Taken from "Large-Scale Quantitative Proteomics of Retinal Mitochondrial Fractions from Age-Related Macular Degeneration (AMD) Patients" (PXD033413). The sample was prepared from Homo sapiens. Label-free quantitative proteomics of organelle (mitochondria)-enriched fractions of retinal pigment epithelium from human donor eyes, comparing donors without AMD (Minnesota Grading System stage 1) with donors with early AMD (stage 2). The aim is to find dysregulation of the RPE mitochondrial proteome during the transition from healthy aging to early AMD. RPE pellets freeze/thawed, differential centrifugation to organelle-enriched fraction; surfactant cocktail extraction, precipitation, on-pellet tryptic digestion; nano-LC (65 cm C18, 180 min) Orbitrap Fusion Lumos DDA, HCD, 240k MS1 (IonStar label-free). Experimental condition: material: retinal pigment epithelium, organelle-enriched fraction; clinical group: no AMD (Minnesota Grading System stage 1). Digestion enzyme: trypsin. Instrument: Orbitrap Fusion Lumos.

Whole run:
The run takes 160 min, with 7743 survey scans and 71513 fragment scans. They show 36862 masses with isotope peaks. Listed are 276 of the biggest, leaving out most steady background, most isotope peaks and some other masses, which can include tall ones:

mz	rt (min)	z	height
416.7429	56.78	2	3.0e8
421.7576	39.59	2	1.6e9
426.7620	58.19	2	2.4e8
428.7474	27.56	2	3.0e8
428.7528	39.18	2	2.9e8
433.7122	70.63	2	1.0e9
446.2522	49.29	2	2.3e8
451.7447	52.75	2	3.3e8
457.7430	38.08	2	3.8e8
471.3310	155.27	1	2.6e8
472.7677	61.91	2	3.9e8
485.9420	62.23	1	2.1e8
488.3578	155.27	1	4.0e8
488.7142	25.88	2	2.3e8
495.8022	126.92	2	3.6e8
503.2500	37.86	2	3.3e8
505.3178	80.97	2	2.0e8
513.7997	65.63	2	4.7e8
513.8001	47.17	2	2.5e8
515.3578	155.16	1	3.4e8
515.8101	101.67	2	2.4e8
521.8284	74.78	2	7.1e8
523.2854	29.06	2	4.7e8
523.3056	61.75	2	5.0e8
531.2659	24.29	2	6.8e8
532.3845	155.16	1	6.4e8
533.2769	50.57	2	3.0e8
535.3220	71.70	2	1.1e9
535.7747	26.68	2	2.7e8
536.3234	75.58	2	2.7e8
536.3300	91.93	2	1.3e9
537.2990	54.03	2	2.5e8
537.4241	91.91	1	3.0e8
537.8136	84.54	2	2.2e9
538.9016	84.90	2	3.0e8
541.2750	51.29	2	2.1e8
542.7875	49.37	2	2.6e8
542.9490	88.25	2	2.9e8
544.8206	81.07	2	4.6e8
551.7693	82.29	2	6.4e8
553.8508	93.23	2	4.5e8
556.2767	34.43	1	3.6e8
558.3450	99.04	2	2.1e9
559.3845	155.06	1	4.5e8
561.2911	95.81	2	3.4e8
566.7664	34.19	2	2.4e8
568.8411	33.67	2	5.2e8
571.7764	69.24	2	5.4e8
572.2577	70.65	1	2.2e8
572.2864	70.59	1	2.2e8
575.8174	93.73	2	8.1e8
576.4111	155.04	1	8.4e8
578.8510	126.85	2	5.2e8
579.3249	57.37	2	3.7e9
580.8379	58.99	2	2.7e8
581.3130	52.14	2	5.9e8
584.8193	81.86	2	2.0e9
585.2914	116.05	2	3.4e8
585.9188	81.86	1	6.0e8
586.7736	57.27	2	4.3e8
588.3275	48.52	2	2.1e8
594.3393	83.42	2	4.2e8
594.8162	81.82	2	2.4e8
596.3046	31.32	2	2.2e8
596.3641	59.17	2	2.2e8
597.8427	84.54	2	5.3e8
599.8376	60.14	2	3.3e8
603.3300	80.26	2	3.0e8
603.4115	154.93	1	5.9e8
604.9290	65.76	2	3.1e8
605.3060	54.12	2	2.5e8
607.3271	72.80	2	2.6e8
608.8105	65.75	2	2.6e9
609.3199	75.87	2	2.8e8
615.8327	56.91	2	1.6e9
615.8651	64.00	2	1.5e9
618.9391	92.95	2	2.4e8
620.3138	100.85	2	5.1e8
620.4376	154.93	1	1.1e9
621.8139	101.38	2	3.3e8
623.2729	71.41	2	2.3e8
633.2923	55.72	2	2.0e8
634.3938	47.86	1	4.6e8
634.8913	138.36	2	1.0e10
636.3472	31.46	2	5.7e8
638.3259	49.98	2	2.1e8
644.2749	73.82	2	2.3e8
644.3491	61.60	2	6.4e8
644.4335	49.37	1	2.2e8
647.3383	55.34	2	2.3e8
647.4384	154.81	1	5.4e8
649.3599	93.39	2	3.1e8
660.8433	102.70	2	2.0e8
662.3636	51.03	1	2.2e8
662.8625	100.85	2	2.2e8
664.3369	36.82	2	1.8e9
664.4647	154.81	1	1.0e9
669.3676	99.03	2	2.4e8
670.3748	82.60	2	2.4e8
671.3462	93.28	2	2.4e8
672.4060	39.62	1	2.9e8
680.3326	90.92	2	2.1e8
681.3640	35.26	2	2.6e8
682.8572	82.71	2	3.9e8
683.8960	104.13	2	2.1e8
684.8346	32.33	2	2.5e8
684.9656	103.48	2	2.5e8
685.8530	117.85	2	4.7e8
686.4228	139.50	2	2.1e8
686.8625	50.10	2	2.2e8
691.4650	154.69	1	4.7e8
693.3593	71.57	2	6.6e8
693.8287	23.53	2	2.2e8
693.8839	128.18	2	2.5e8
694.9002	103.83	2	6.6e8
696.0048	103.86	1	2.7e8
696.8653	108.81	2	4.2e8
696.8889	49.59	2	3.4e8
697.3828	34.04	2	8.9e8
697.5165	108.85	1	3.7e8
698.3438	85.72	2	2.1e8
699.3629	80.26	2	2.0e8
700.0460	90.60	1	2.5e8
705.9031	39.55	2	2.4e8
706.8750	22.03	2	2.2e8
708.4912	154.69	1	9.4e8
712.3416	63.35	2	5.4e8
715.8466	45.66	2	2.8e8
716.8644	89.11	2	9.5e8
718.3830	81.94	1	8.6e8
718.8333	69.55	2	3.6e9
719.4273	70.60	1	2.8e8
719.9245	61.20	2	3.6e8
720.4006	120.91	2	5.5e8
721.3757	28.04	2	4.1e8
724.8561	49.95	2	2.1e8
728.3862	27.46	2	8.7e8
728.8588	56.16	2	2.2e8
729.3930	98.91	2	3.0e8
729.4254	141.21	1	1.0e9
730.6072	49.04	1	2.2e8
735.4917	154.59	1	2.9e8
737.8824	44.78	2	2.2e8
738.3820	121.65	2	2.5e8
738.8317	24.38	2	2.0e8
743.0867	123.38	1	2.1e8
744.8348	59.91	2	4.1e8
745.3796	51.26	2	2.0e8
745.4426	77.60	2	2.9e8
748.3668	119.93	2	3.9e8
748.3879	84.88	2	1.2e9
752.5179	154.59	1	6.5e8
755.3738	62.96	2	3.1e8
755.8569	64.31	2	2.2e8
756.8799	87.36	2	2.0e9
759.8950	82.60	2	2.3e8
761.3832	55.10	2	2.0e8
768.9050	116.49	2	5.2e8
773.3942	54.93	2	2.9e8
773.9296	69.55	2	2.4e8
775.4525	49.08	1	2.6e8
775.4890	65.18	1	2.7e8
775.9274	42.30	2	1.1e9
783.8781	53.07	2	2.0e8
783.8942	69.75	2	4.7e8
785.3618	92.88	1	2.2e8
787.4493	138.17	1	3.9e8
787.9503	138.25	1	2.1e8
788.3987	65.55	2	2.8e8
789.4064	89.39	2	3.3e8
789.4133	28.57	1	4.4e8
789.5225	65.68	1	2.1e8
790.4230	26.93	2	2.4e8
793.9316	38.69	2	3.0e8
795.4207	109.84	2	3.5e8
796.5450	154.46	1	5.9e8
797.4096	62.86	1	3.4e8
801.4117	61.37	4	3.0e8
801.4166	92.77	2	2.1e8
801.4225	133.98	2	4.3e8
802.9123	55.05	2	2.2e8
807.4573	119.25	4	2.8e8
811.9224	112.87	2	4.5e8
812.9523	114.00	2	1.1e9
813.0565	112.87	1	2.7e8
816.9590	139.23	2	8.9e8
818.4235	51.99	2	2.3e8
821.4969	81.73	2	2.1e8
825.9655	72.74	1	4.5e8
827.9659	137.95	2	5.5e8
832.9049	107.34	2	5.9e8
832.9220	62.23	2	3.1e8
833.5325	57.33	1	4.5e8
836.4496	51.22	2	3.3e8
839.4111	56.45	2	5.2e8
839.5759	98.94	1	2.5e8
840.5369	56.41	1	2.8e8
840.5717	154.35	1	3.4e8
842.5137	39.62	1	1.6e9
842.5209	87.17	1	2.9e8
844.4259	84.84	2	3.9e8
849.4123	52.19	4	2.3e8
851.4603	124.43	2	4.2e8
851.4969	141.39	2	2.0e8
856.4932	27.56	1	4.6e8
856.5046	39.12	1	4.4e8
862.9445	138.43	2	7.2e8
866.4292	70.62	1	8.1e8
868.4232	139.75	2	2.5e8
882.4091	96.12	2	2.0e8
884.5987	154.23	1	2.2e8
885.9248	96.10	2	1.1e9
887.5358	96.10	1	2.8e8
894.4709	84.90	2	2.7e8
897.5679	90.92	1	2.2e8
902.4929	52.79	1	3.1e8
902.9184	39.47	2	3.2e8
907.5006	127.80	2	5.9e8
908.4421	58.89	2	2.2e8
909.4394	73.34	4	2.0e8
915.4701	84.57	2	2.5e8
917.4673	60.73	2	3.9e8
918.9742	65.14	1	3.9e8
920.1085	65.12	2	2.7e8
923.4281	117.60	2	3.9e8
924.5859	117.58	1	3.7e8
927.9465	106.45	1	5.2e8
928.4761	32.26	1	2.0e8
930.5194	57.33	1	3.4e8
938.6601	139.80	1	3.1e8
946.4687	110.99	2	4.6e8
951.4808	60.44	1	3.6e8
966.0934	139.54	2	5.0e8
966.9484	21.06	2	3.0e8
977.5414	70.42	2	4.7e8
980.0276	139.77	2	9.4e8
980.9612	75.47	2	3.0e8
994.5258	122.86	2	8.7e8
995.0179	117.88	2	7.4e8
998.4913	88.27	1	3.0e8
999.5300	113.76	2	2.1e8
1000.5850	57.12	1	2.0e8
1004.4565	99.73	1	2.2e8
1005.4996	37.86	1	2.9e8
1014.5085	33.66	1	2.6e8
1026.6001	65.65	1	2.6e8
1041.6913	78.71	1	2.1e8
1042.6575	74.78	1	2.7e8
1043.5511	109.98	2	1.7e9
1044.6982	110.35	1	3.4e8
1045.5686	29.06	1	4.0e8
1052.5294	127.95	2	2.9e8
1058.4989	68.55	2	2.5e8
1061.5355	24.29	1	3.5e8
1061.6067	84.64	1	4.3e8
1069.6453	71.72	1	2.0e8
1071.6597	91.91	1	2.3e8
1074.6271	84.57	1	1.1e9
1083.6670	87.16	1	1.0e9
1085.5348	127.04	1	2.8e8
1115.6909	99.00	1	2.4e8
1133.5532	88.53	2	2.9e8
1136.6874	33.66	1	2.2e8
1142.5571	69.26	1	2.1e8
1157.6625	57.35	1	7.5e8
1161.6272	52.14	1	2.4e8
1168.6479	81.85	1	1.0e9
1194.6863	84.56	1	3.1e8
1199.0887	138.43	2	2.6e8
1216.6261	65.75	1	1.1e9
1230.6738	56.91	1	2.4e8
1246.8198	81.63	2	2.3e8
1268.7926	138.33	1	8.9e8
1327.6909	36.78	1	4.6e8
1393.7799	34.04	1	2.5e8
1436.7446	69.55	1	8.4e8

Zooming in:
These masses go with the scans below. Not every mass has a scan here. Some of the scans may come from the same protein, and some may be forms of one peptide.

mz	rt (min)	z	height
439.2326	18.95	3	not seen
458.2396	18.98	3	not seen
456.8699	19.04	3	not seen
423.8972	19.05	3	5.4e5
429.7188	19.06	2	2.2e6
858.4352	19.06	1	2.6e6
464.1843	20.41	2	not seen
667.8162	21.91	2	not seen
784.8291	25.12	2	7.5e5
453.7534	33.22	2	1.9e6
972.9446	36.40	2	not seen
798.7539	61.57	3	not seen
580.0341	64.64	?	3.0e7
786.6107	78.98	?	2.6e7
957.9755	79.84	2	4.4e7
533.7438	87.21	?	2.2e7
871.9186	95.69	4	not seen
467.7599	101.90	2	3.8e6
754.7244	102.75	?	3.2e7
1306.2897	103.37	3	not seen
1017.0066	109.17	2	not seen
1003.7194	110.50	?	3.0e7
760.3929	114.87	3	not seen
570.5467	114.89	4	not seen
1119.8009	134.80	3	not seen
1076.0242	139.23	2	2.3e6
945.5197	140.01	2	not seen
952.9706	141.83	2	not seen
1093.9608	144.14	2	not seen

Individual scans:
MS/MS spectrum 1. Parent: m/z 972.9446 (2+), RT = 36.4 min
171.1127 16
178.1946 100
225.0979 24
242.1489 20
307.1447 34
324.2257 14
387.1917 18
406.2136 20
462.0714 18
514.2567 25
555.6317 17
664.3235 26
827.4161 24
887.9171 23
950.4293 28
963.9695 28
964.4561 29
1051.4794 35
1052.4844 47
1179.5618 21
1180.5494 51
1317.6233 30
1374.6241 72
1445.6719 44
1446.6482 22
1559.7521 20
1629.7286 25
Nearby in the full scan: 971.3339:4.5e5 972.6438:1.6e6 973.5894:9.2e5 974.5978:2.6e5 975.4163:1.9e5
Peptide: IGAQSHGDNSC(cam)GIEIVC(cam)K (confidence 90%)
Peak assignments:
171.1127 b2
242.1489 b3
307.1447 y2
406.2136 y3
1179.5618 y10

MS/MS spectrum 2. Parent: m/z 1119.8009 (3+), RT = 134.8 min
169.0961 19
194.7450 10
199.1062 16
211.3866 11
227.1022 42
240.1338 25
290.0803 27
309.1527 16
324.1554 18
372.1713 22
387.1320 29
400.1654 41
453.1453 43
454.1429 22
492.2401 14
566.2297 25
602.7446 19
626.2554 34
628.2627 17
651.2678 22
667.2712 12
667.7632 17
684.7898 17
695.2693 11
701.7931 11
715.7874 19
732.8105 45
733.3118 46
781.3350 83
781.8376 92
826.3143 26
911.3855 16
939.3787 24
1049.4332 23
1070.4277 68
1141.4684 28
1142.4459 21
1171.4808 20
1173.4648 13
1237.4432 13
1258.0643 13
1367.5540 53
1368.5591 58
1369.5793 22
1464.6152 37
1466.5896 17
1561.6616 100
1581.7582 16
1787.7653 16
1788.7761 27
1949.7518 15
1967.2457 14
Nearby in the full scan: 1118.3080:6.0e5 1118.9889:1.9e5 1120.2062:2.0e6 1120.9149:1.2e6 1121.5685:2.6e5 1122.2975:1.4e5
Peptide: C(cam)EYLMELMTPAAC(cam)PEPPPEAPTEDDHDEL (confidence 90%)
Peak assignments:
169.0961 internal PA
199.1062 internal TP
227.1022 internal PE
240.1338 internal PAA
290.0803 b2
324.1554 internal PEP
387.1320 internal C(cam)PE
400.1654 internal PAAC(cam)
453.1453 b3
566.2297 b4
628.2627 y5
732.8105 y13++
733.3118 y13++ 13C
781.3350 y14++
781.8376 y14++ 13C
826.3143 b6
1070.4277 b8
1141.4684 y10
1171.4808 b9
1367.5540 y12
1368.5591 y12 13C
1464.6152 y13
1561.6616 y14
1787.7653 y16
1788.7761 y16 13C

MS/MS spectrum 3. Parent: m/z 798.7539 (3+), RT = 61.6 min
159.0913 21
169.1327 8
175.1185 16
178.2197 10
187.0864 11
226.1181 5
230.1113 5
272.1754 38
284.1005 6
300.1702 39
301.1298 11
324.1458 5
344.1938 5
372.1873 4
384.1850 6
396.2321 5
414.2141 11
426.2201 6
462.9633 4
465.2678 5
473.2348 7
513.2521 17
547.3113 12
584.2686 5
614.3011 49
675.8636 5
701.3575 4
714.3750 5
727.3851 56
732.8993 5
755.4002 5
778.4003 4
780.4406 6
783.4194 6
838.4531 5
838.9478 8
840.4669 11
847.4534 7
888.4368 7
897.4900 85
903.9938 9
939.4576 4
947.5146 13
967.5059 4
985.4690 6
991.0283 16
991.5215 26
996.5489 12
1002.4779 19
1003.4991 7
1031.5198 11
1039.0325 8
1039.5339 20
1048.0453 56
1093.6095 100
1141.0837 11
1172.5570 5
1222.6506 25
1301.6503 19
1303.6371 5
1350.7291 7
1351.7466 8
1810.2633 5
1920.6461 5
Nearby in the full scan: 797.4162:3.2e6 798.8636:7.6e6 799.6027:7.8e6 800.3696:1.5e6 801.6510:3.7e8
Peptide: IWNSSLQTNKEPVGILTSNHR (confidence 99%)
Peak assignments:
159.0913 immonium W
175.1185 y1
230.1113 internal QT
272.1754 a2
300.1702 b2
301.1298 internal WN
344.1938 internal TNK
372.1873 internal NKE
414.2141 b3
426.2201 y3
473.2348 internal TNKE
513.2521 y4
547.3113 y10++
614.3011 y5
701.3575 b6
727.3851 y6
732.8993 y13++
783.4194 y14++
838.4531 y15-H2O++
838.9478 y15-NH3++
840.4669 y7
847.4534 y15++
897.4900 y8
903.9938 y16++
947.5146 y17++
991.0283 y18++
991.5215 y18++ 13C
996.5489 y9
1039.0325 y19-H2O++
1039.5339 y19-NH3++
1048.0453 y19++
1093.6095 y10
1141.0837 y20++
1222.6506 y11
1301.6503 b11
1350.7291 y12

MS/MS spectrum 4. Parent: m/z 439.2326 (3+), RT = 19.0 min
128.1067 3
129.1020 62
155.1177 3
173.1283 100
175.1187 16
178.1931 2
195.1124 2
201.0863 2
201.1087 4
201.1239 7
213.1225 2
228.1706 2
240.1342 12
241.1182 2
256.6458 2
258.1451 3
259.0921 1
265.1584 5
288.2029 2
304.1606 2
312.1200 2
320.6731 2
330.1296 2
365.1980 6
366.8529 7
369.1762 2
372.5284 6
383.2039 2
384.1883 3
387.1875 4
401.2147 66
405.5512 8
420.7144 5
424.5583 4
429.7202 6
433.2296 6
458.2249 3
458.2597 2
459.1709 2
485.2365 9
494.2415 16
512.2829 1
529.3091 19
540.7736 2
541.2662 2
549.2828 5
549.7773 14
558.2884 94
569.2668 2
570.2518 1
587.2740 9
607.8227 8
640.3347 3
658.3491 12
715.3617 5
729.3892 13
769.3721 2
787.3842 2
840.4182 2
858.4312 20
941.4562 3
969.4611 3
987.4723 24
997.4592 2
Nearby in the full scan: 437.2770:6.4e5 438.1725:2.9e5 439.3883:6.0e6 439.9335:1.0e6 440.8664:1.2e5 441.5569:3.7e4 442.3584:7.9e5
Peptide: TVKEEAEKPER (confidence 99%)
Peak assignments:
173.1283 a2
175.1187 y1
201.0863 internal EA
201.1087 y3++
201.1239 b2
228.1706 internal VK
240.1342 internal KE-H2O
256.6458 y4-NH3++
258.1451 internal KE
259.0921 internal EE
265.1584 y4++
304.1606 y2
312.1200 internal EEA-H2O
330.1296 internal EEA
365.1980 y6++
369.1762 internal KEE-H2O
372.5284 y9+++
383.2039 y3-H2O
384.1883 y3-NH3
387.1875 internal KEE
401.2147 y3
405.5512 y10+++
420.7144 y7-H2O++
429.7202 y7++
433.2296 parent-H2O+++
458.2249 internal KEEA
458.2597 b4
459.1709 internal EEAE
485.2365 y8-H2O++
494.2415 y8++
512.2829 y4-NH3
529.3091 y4
549.2828 y9-H2O++
549.7773 y9-NH3++
558.2884 y9++
607.8227 y10++
640.3347 b6-H2O
658.3491 parent++
729.3892 y6
769.3721 b7-H2O
787.3842 b7
840.4182 y7-H2O
858.4312 y7
969.4611 y8-H2O
987.4723 y8

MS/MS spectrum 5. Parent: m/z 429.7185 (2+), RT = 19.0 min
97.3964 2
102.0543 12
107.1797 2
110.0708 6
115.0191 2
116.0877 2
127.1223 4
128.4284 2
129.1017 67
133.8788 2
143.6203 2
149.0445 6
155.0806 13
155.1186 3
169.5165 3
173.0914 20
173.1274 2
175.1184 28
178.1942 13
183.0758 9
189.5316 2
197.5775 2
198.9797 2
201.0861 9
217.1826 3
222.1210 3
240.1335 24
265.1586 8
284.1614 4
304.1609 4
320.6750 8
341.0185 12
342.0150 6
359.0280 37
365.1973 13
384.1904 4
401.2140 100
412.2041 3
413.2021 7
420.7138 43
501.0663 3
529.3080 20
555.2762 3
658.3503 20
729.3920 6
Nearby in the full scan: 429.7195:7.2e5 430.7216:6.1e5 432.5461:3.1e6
Compared with scan 4, the neutral mass is about 457.25 Da lighter. Recurring here: that scan's y1, y2, y3, y4, y4++, y6 and y6++.
Peptide: EAEKPER (confidence 99%)
Peak assignments:
102.0543 a1
173.0914 a2
175.1184 y1
183.0758 b2-H2O
201.0861 b2
265.1586 y4++
304.1609 y2
320.6750 y5-H2O++
365.1973 y6++
384.1904 y3-NH3
401.2140 y3
420.7138 parent-H2O++
529.3080 y4
555.2762 b5
658.3503 y5
729.3920 y6

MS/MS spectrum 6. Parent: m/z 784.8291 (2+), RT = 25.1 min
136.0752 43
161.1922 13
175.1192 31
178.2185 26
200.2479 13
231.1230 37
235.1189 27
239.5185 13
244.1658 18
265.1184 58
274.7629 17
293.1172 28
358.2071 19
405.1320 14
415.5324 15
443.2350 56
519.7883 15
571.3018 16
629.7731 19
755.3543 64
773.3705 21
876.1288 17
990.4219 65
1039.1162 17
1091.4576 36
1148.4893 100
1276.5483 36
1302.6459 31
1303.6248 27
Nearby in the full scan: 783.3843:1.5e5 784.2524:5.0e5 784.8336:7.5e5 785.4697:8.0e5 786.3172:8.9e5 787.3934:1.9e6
Peptide: YEQGTGC(cam)W(ox)QGPNR (confidence 90%)
Peak assignments:
136.0752 immonium Y
175.1192 y1
265.1184 a2
293.1172 b2
443.2350 y4
571.3018 y5
629.7731 y11-H2O++
773.3705 y6
990.4219 y8
1091.4576 y9
1148.4893 y10
1276.5483 y11

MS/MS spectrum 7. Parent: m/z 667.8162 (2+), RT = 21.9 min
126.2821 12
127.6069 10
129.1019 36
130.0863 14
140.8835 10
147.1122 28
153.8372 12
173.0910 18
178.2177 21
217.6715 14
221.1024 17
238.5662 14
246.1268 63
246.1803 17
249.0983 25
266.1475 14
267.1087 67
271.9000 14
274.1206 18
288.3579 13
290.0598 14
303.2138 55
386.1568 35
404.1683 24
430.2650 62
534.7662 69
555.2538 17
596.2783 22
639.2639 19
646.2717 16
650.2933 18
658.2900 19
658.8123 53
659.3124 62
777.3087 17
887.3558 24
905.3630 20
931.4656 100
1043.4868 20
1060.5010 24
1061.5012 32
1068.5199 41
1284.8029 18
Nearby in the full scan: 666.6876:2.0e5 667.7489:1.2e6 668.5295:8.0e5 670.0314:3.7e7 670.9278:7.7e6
Peptide: EHHGNAMQPSVK (confidence 99%)
Peak assignments:
129.1019 y1-H2O
130.0863 y1-NH3
147.1122 y1
246.1803 y2
249.0983 b2-H2O
267.1087 b2
386.1568 b3-H2O
404.1683 b3
430.2650 y4
534.7662 y10++
646.2717 b6
658.8123 parent-H2O++
659.3124 parent-NH3++
777.3087 b7
887.3558 b8-H2O
905.3630 b8
931.4656 y9
1068.5199 y10

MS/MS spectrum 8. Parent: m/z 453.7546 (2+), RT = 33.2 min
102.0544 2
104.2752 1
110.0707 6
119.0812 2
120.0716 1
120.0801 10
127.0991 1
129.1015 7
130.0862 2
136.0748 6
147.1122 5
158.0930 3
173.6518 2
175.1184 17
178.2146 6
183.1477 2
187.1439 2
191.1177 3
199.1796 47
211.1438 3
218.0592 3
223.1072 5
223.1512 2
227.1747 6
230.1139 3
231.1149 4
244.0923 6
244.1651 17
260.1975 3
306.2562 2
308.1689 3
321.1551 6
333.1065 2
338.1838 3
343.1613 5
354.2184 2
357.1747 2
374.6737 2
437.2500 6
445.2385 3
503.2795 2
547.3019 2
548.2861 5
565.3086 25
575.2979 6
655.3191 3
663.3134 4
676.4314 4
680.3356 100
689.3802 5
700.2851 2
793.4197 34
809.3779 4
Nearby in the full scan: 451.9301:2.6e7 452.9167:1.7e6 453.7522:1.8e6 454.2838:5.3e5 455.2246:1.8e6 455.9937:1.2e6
Peptide: IIDQVYR (confidence 99%)
Peak assignments:
136.0748 immonium Y
158.0930 y1-NH3
175.1184 y1
199.1796 a2
227.1747 b2
244.0923 internal DQ
321.1551 y2-NH3
338.1838 y2
343.1613 internal DQV
357.1747 internal IDQ
437.2500 y3
445.2385 parent-NH3++
547.3019 y4-H2O
548.2861 y4-NH3
565.3086 y4
663.3134 y5-NH3
680.3356 y5
793.4197 y6

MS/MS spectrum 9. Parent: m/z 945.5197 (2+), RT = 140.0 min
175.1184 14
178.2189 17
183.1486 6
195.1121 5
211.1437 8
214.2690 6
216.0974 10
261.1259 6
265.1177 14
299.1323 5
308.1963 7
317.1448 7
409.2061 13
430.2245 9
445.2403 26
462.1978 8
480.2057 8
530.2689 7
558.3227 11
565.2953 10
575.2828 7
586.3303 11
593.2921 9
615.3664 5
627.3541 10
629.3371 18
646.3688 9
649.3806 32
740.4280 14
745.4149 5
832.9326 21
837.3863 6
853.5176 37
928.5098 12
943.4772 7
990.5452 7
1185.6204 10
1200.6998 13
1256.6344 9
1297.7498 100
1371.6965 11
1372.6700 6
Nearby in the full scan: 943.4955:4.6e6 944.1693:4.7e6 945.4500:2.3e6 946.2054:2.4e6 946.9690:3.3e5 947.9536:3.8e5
Peptide: YTSQLPPLTAFILPSGGK (confidence 90%)
Peak assignments:
183.1486 internal LP-CO
195.1121 internal PP
211.1437 internal LP
216.0974 internal SQ
265.1177 b2
299.1323 internal PSGG
308.1963 internal LPP
317.1448 internal TSQ
445.2403 y5
462.1978 b4-H2O
480.2057 b4
558.3227 y6
565.2953 a5
575.2828 b5-H2O
593.2921 b5
649.3806 y13++
1200.6998 y12
1297.7498 y13

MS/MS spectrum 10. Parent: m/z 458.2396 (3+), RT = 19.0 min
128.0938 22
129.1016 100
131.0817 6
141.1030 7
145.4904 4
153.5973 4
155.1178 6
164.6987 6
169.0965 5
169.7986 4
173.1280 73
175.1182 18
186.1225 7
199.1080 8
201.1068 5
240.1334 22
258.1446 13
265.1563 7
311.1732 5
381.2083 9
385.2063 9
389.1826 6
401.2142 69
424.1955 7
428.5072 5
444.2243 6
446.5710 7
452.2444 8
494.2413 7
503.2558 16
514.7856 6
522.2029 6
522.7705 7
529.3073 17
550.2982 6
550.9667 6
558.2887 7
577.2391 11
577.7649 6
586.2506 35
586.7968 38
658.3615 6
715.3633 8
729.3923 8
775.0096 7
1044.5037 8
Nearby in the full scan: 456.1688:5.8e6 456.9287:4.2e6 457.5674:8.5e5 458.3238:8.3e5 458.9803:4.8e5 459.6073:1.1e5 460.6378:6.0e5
Against scan 4, this peptide measures about 57.02 Da heavier. The peaks in common include scan 4's y1, y3, y4, y4++, y6 and y8++. Shifted by that mass, divided by the ion's charge: that scan's y9++ to 586.7968.
Peptide: TVK(cam)EEAEKPER (confidence 65%); alternatively TVKE(cam)EAEKPER (confidence 5%)
Same sequence; the site is what is uncertain.
Peak assignments under the best match:
173.1280 a2
175.1182 y1
258.1446 b4++
265.1563 y4++
401.2142 y3
452.2444 parent-H2O+++
494.2413 y8++
529.3073 y4
586.7968 y9++
658.3615 y5
715.3633 b6
729.3923 y6

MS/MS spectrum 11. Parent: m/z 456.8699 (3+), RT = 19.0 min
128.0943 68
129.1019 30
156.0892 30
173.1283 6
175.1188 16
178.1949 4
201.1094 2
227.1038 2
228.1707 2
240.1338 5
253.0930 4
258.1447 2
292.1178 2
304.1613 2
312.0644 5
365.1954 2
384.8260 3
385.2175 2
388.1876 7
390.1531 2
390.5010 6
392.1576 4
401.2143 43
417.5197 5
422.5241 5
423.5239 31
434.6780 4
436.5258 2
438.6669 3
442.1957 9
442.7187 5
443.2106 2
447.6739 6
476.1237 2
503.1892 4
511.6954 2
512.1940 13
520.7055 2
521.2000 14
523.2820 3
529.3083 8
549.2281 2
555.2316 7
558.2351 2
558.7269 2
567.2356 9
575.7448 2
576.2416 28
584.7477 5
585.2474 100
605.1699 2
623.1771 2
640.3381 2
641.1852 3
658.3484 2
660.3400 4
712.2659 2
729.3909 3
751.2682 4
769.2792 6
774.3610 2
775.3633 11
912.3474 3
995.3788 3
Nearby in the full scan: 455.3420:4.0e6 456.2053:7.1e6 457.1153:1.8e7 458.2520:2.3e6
Compared with scan 4, this peptide measures about 52.91 Da heavier. Recurring here: that scan's y1, y2, y3, y3++, y4, y6 and y6++. Moved by the same mass, divided by the ion's charge: that scan's y8++ to 520.7055, y9++ to 584.7477.
Peptide: TVKEEAEKPER with an iron(III) ion in place of three protons (+52.911 Da); the site is not settled (confidence 90%)
Peak assignments:
173.1283 a2
175.1188 y1
201.1094 y3++
304.1613 y2
365.1954 y6++
401.2143 y3
511.6954 y8-H2O++
520.7055 y8++
529.3083 y4
575.7448 y9-H2O++
576.2416 y9-NH3++
584.7477 y9++
623.1771 b5-NH3
640.3381 y5-H2O
658.3484 y5
729.3909 y6

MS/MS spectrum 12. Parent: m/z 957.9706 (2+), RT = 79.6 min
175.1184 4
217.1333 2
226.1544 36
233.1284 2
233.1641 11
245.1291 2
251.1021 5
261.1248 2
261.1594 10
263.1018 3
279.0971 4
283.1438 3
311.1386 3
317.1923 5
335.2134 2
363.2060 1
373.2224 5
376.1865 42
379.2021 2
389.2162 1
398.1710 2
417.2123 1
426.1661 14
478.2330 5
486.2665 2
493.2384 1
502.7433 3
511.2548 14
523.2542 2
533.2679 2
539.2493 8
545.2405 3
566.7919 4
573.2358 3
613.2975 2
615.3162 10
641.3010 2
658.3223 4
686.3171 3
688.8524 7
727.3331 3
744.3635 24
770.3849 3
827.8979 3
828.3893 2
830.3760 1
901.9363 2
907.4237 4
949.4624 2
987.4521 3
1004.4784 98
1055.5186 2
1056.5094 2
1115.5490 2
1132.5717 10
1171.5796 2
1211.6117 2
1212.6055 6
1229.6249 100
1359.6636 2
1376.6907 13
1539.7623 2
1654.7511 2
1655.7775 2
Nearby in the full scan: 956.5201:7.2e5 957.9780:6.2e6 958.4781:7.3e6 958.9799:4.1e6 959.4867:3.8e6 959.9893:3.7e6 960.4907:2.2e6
Peptide: LFDYFPKPYPNSEAAR (confidence 99%)
Peak assignments:
175.1184 y1
217.1333 internal FP-CO
226.1544 internal PK
233.1284 internal PY-CO
233.1641 a2
245.1291 internal FP
251.1021 internal DY-CO
261.1248 internal PY
261.1594 b2
263.1018 internal FD
279.0971 internal DY
283.1438 internal YF-CO
311.1386 internal YF
317.1923 y3
373.2224 internal FPK
376.1865 b3
389.2162 internal KPY
426.1661 internal FDY
502.7433 y9++
511.2548 a4
533.2679 y5
539.2493 b4
566.7919 y10++
573.2358 internal FDYF
615.3162 y11++
658.3223 a5
686.3171 b5
688.8524 y12++
727.3331 y7-NH3
744.3635 y7
770.3849 y13++
827.8979 y14++
907.4237 y8
949.4624 parent-NH3++
987.4521 y9-NH3
1004.4784 y9
1115.5490 y10-NH3
1132.5717 y10
1171.5796 b9
1211.6117 y11-H2O
1212.6055 y11-NH3
1229.6249 y11
1359.6636 y12-NH3
1376.6907 y12
1539.7623 y13

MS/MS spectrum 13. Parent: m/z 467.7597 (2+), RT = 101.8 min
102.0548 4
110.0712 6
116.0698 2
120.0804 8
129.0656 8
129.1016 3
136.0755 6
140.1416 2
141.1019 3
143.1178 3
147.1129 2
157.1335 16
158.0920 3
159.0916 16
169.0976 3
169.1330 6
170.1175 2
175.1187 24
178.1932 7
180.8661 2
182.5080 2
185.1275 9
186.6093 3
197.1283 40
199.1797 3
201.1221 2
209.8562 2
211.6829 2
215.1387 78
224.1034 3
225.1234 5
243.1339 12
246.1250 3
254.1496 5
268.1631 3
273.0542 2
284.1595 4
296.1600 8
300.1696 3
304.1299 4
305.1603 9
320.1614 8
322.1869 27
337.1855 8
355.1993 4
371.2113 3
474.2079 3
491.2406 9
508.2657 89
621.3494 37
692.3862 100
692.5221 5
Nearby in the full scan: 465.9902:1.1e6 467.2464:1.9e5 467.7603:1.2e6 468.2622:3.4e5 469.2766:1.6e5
Peptide: EIALWFR (confidence 99%)
Peak assignments:
102.0548 a1
120.0804 immonium F
157.1335 internal IA-CO
158.0920 y1-NH3
159.0916 immonium W
175.1187 y1
185.1275 internal IA
215.1387 a2
225.1234 b2-H2O
243.1339 b2
296.1600 b3-H2O
300.1696 internal LW
305.1603 y2-NH3
322.1869 y2
491.2406 y3-NH3
508.2657 y3
621.3494 y4
692.3862 y5

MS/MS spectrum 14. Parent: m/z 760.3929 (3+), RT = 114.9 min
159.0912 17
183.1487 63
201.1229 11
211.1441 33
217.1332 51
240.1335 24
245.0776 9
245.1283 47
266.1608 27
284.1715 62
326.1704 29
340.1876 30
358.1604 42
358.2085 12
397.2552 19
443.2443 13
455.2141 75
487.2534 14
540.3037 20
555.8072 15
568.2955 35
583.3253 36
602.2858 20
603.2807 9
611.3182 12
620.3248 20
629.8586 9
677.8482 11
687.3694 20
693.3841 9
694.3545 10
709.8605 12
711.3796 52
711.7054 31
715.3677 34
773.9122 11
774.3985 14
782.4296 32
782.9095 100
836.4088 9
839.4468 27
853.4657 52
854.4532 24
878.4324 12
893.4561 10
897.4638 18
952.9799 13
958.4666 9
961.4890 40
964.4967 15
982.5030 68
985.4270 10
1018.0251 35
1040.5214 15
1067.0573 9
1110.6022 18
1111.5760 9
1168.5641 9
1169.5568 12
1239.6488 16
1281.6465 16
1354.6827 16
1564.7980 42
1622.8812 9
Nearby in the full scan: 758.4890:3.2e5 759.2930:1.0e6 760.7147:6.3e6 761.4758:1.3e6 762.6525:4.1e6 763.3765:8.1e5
Peptide: FPLEDIPLDEKEAAQWLHK (confidence 99%)
Peak assignments:
159.0912 immonium W
183.1487 internal PL-CO
211.1441 internal PL
217.1332 a2
245.0776 internal ED
245.1283 b2
266.1608 y2-H2O
284.1715 y2
326.1704 internal DIP
340.1876 internal PLE
358.1604 internal LED
358.2085 b3
397.2552 y3
455.2141 internal PLED
487.2534 b4
555.8072 y9++
568.2955 internal PLEDI
583.3253 y4
602.2858 b5
611.3182 y10-H2O++
620.3248 y10++
677.8482 y11++
687.3694 a6
694.3545 y5-NH3
711.3796 y5
715.3677 b6
773.9122 y13-H2O++
774.3985 y13-NH3++
782.4296 y6
782.9095 y13++
839.4468 y14++
853.4657 y7
952.9799 y16-NH3++
961.4890 y16++
964.4967 y8-H2O
982.5030 y8
1018.0251 y17++
1040.5214 b9
1067.0573 b18++
1110.6022 y9
1169.5568 b10
1239.6488 y10
1354.6827 y11
1564.7980 y13

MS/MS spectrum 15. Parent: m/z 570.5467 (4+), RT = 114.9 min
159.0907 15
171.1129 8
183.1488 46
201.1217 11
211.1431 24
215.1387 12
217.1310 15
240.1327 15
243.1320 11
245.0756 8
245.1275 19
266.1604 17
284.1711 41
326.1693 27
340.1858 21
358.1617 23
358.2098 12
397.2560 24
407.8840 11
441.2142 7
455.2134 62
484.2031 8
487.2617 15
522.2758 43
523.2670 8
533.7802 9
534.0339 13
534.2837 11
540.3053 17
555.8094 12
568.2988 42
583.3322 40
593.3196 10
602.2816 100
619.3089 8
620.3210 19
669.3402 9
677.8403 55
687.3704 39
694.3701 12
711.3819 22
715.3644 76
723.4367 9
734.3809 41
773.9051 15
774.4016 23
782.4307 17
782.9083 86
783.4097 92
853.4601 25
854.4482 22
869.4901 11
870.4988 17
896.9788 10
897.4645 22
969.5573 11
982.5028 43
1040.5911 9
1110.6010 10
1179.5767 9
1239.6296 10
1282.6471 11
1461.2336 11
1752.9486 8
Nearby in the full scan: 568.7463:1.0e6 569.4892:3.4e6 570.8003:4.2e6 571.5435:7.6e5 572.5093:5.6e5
The same neutral mass as scan 14, in a different charge state and at about the same time. Recurring here: scan 14's y7, y8, y9, y9++, y10, y10++, y11++ and y13++.
Peptide: FPLEDIPLDEKEAAQWLHK (confidence 99%)
Peak assignments:
159.0907 immonium W
183.1488 internal PL-CO
211.1431 internal PL
215.1387 internal LE-CO
217.1310 a2
243.1320 internal LE
245.0756 internal ED
245.1275 b2
266.1604 y2-H2O
284.1711 y2
326.1693 internal DIP
340.1858 internal PLE
358.1617 internal LED
358.2098 b3
397.2560 y3
455.2134 internal PLED
487.2617 b4
522.2758 y13+++
533.7802 y18++++
534.0339 y18++++ 13C
534.2837 y18++++ 13C2
555.8094 y9++
568.2988 internal PLEDI
583.3322 y4
602.2816 b5
620.3210 y10++
677.8403 y11++
687.3704 a6
694.3701 y5-NH3
711.3819 y5
715.3644 b6
734.3809 y12++
773.9051 y13-H2O++
774.4016 y13-NH3++
782.4307 y6
782.9083 y13++
783.4097 y13++ 13C
853.4601 y7
896.9788 y15++
982.5028 y8
1110.6010 y9
1239.6296 y10

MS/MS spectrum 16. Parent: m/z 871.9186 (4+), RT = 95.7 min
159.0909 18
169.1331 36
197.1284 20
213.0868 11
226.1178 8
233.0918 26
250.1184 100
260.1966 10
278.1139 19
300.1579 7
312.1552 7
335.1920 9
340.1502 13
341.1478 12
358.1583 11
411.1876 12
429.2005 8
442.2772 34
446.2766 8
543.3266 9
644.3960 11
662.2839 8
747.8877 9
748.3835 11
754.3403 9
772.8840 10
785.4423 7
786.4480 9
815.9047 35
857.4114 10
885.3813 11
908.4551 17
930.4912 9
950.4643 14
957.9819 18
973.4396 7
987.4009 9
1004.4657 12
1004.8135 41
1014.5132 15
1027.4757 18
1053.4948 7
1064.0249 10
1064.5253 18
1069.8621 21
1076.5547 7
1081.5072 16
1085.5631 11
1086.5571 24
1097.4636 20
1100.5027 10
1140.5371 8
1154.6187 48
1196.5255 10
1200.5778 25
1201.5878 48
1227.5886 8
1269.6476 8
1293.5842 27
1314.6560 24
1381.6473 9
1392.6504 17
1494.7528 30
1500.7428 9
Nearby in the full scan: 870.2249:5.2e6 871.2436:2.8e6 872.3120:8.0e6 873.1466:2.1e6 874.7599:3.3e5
Peptide: NYPVPVRDDGNMPDVPSHPQDPQGPSLEWLK (confidence 90%)
Peak assignments:
159.0909 immonium W
250.1184 a2
260.1966 y2
278.1139 b2
312.1552 internal PDV
341.1478 internal PQD
446.2766 y3
747.8877 y13++
748.3835 y13++ 13C
908.4551 y16++
957.9819 y17++
1004.4657 y27+++
1064.0249 y19++
1064.5253 y19++ 13C
1069.8621 y29+++
1154.6187 y10
1227.5886 b11
1269.6476 y11
1494.7528 y13

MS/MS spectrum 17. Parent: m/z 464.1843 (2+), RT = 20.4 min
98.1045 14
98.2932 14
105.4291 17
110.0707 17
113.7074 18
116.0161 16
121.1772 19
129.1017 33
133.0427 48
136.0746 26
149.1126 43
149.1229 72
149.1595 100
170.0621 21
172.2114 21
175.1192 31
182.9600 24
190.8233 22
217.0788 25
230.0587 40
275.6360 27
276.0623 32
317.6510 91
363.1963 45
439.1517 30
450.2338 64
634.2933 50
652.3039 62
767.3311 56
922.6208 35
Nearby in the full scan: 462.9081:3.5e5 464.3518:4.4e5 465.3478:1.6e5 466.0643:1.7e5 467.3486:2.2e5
Peptide: C(cam)DESNFR (confidence 95%)
Peak assignments:
133.0427 a1
175.1192 y1
276.0623 b2
317.6510 y5-H2O++
634.2933 y5-H2O
652.3039 y5
767.3311 y6

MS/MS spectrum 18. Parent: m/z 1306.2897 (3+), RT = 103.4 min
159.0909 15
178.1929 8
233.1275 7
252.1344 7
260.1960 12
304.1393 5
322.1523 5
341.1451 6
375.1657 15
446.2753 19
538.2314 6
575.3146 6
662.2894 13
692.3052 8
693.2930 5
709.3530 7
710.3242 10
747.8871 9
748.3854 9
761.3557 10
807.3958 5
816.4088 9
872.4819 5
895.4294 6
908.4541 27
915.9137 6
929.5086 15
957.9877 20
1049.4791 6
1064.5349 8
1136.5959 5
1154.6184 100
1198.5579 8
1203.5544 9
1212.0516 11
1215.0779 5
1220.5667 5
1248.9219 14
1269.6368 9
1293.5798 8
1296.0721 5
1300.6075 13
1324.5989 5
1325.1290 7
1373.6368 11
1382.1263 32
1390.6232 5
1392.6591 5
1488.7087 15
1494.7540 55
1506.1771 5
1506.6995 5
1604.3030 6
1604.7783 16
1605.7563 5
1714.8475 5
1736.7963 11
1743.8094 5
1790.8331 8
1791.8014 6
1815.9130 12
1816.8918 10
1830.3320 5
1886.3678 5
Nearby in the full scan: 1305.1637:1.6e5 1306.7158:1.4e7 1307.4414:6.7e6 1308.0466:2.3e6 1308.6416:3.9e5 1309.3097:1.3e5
Against scan 16, the neutral mass is about 432.20 Da heavier. The peaks in common include scan 16's y2, y3, y10, y11, y13, y13++, y16++ and y17++. Moved by the same mass: that scan's b2 to 710.3242 (b6 here).
Peptide: ATPYNYPVPVRDDGNMPDVPSHPQDPQGPSLEWLK (confidence 90%)
Peak assignments:
159.0909 immonium W
252.1344 b3-H2O
260.1960 y2
304.1393 internal PSH-H2O
322.1523 internal PSH
341.1451 internal PQD
375.1657 internal PYN
446.2753 y3
538.2314 internal PYNY
575.3146 y4
662.2894 internal PSHPQD
692.3052 b6-H2O
693.2930 b6-NH3
710.3242 b6
747.8871 y13++
748.3854 y13++ 13C
807.3958 y14-H2O++
816.4088 y14++
872.4819 y7
908.4541 y16++
929.5086 y8
957.9877 y17++
1136.5959 y10-H2O
1154.6184 y10
1203.5544 b22-NH3++
1212.0516 b22++
1215.0779 y22++
1248.9219 y33+++
1269.6368 y11
1300.6075 parent-NH3+++
1324.5989 b24++
1382.1263 b25++
1488.7087 b13
1494.7540 y13
1604.3030 y29++
1790.8331 b16
1815.9130 y16

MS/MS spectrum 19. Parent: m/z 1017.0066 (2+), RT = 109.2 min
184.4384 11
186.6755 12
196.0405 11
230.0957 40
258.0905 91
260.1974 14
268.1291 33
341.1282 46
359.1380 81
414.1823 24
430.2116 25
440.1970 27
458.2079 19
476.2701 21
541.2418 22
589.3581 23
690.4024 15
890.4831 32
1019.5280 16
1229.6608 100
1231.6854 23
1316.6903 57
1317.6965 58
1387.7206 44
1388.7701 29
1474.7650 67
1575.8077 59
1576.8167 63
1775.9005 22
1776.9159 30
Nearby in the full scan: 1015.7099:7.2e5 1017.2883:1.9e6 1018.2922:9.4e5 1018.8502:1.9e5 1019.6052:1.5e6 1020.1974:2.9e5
Peptide: PC(cam)TVTSASPLEEATLSELK (confidence 98%)
Peak assignments:
230.0957 a2
258.0905 b2
260.1974 y2
341.1282 b3-H2O
359.1380 b3
430.2116 a4
440.1970 b4-H2O
458.2079 b4
476.2701 y4
541.2418 b5-H2O
589.3581 y5
690.4024 y6
890.4831 y8
1019.5280 y9
1229.6608 y11
1316.6903 y12
1317.6965 y12 13C
1387.7206 y13
1474.7650 y14
1575.8077 y15
1576.8167 y15 13C

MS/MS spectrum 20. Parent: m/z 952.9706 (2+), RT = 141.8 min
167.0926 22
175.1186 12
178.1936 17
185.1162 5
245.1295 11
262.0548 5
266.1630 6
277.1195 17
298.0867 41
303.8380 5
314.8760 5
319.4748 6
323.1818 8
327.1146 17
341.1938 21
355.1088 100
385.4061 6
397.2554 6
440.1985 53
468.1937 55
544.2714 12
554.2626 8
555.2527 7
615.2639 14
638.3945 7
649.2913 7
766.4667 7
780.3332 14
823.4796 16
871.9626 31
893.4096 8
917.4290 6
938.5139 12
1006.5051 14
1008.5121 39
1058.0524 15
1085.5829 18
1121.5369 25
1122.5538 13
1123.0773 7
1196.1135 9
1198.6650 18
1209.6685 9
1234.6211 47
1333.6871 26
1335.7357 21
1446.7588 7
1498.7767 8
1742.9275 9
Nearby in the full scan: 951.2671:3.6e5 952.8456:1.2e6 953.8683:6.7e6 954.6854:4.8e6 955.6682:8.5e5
Peptide: EGASNLVIDLIMNASSDR (confidence 99%)
Peak assignments:
175.1186 y1
554.2626 b6-H2O
649.2913 y6
780.3332 y7
893.4096 y8
1006.5051 y9
1121.5369 y10
1234.6211 y11
1333.6871 y12
1446.7588 y13

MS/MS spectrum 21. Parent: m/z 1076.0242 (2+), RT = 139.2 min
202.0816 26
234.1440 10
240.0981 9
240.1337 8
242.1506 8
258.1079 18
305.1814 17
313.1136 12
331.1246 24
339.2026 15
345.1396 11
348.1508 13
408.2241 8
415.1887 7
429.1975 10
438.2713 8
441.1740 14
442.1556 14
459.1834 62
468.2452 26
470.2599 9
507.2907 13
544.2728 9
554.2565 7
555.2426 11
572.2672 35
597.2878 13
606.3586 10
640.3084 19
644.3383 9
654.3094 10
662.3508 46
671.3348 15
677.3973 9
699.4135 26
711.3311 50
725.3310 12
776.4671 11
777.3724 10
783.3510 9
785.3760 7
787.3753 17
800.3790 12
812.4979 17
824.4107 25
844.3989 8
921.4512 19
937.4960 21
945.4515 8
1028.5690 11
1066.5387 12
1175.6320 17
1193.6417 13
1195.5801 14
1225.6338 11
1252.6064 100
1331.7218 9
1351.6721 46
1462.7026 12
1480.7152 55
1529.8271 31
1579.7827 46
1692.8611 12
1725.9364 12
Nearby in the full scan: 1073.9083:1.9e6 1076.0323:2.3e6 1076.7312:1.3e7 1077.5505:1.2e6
Peptide: NSEQIVEVGEELINEYASK (confidence 99%)
Peak assignments:
202.0816 b2
234.1440 y2
240.0981 internal EQ-H2O
242.1506 internal QI
258.1079 internal EQ
305.1814 y3
313.1136 b3-H2O
331.1246 b3
345.1396 internal SEQ
429.1975 internal GEEL
441.1740 b4-H2O
442.1556 b4-NH3
459.1834 b4
468.2452 y4
470.2599 internal EQIV
544.2728 a5
554.2565 b5-H2O
555.2426 b5-NH3
572.2672 b5
597.2878 y5
654.3094 b6-NH3
671.3348 b6
711.3311 y6
783.3510 b7-NH3
800.3790 b7
824.4107 y7
937.4960 y8
1066.5387 y9
1195.5801 y10
1252.6064 y11
1351.6721 y12
1462.7026 y13-H2O
1480.7152 y13
1579.7827 y14
1692.8611 y15

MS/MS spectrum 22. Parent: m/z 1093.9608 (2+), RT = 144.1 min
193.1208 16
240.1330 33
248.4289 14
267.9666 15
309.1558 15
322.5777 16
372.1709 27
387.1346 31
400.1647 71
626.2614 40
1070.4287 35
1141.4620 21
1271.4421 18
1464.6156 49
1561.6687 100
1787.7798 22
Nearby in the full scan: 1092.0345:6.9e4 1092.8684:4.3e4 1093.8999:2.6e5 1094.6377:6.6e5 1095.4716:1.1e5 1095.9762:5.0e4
Compared with scan 2, the neutral mass is about 1170.47 Da lighter. The peaks in common include scan 2's y10, y13 and y14.
Peptide: PAAC(cam)PEPPPEAPTEDDHDEL (confidence 90%)
Peak assignments:
240.1330 b3
372.1709 a4
387.1346 internal C(cam)PE
400.1647 b4
626.2614 b6
1070.4287 y9
1141.4620 y10
1464.6156 y13
1561.6687 y14

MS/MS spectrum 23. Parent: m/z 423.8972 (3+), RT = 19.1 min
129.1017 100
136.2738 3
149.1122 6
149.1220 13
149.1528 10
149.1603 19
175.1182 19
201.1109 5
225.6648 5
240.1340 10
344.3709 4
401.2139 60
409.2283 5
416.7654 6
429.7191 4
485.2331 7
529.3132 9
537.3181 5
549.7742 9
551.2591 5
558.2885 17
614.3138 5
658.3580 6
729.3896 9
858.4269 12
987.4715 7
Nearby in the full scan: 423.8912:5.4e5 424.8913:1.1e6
Peptide: LIQEQEKEPR (confidence 90%)
Peak assignments:
175.1182 y1
201.1109 y3++
401.2139 y3
529.3132 y4
658.3580 y5

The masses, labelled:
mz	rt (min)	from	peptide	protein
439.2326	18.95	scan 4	TVKEEAEKPER	PRKCSH
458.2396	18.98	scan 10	TVK(cam)EEAEKPER (uncertain)	PRKCSH, if the peptide is right
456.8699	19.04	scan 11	TVKEEAEKPER with an iron(III) ion in place of three protons (+52.911 Da); the site is not settled	PRKCSH
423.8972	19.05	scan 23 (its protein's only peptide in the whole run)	LIQEQEKEPR	CORIN (rests on one peptide)
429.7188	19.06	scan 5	EAEKPER	PRKCSH
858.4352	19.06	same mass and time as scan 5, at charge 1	EAEKPER	PRKCSH
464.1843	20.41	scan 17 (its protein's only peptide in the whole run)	C(cam)DESNFR	DEDD (rests on one peptide)
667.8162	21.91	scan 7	EHHGNAMQPSVK	PHYHIPL
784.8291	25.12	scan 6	YEQGTGC(cam)W(ox)QGPNR	PRKCSH
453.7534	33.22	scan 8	IIDQVYR	PLXNB2
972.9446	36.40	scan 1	IGAQSHGDNSC(cam)GIEIVC(cam)K	MTMR1
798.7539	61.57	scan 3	IWNSSLQTNKEPVGILTSNHR	CRAT
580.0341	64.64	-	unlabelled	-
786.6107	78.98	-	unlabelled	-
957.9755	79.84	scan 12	LFDYFPKPYPNSEAAR	CYC1
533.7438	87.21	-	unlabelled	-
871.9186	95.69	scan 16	NYPVPVRDDGNMPDVPSHPQDPQGPSLEWLK	NDUFA3
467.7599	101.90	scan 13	EIALWFR	NME3
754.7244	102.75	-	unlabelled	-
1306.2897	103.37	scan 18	ATPYNYPVPVRDDGNMPDVPSHPQDPQGPSLEWLK	NDUFA3
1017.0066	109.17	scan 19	PC(cam)TVTSASPLEEATLSELK	ATP5PO
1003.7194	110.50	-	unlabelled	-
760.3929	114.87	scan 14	FPLEDIPLDEKEAAQWLHK	AGPAT3
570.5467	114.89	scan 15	FPLEDIPLDEKEAAQWLHK	AGPAT3
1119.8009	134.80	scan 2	C(cam)EYLMELMTPAAC(cam)PEPPPEAPTEDDHDEL	PRKCSH
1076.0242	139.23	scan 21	NSEQIVEVGEELINEYASK	EMC2
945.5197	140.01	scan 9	YTSQLPPLTAFILPSGGK	MMAB
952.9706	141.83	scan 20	EGASNLVIDLIMNASSDR	ITPR1
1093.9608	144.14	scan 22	PAAC(cam)PEPPPEAPTEDDHDEL	PRKCSH

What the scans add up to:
- Scans 2, 4, 5, 6, 11 and 22: 5 peptides of Glucosidase 2 subunit beta (PRKCSH, P14314). These scans cover residues 178-188, 465-477 and 500-528 of its 528 residues. Scan 10 may belong here too.
- Scans 16 and 18: 2 peptides of NADH dehydrogenase [ubiquinone] 1 alpha subcomplex subunit 3 (NDUFA3, O95167). These scans cover residues 48-82 of its 84 residues.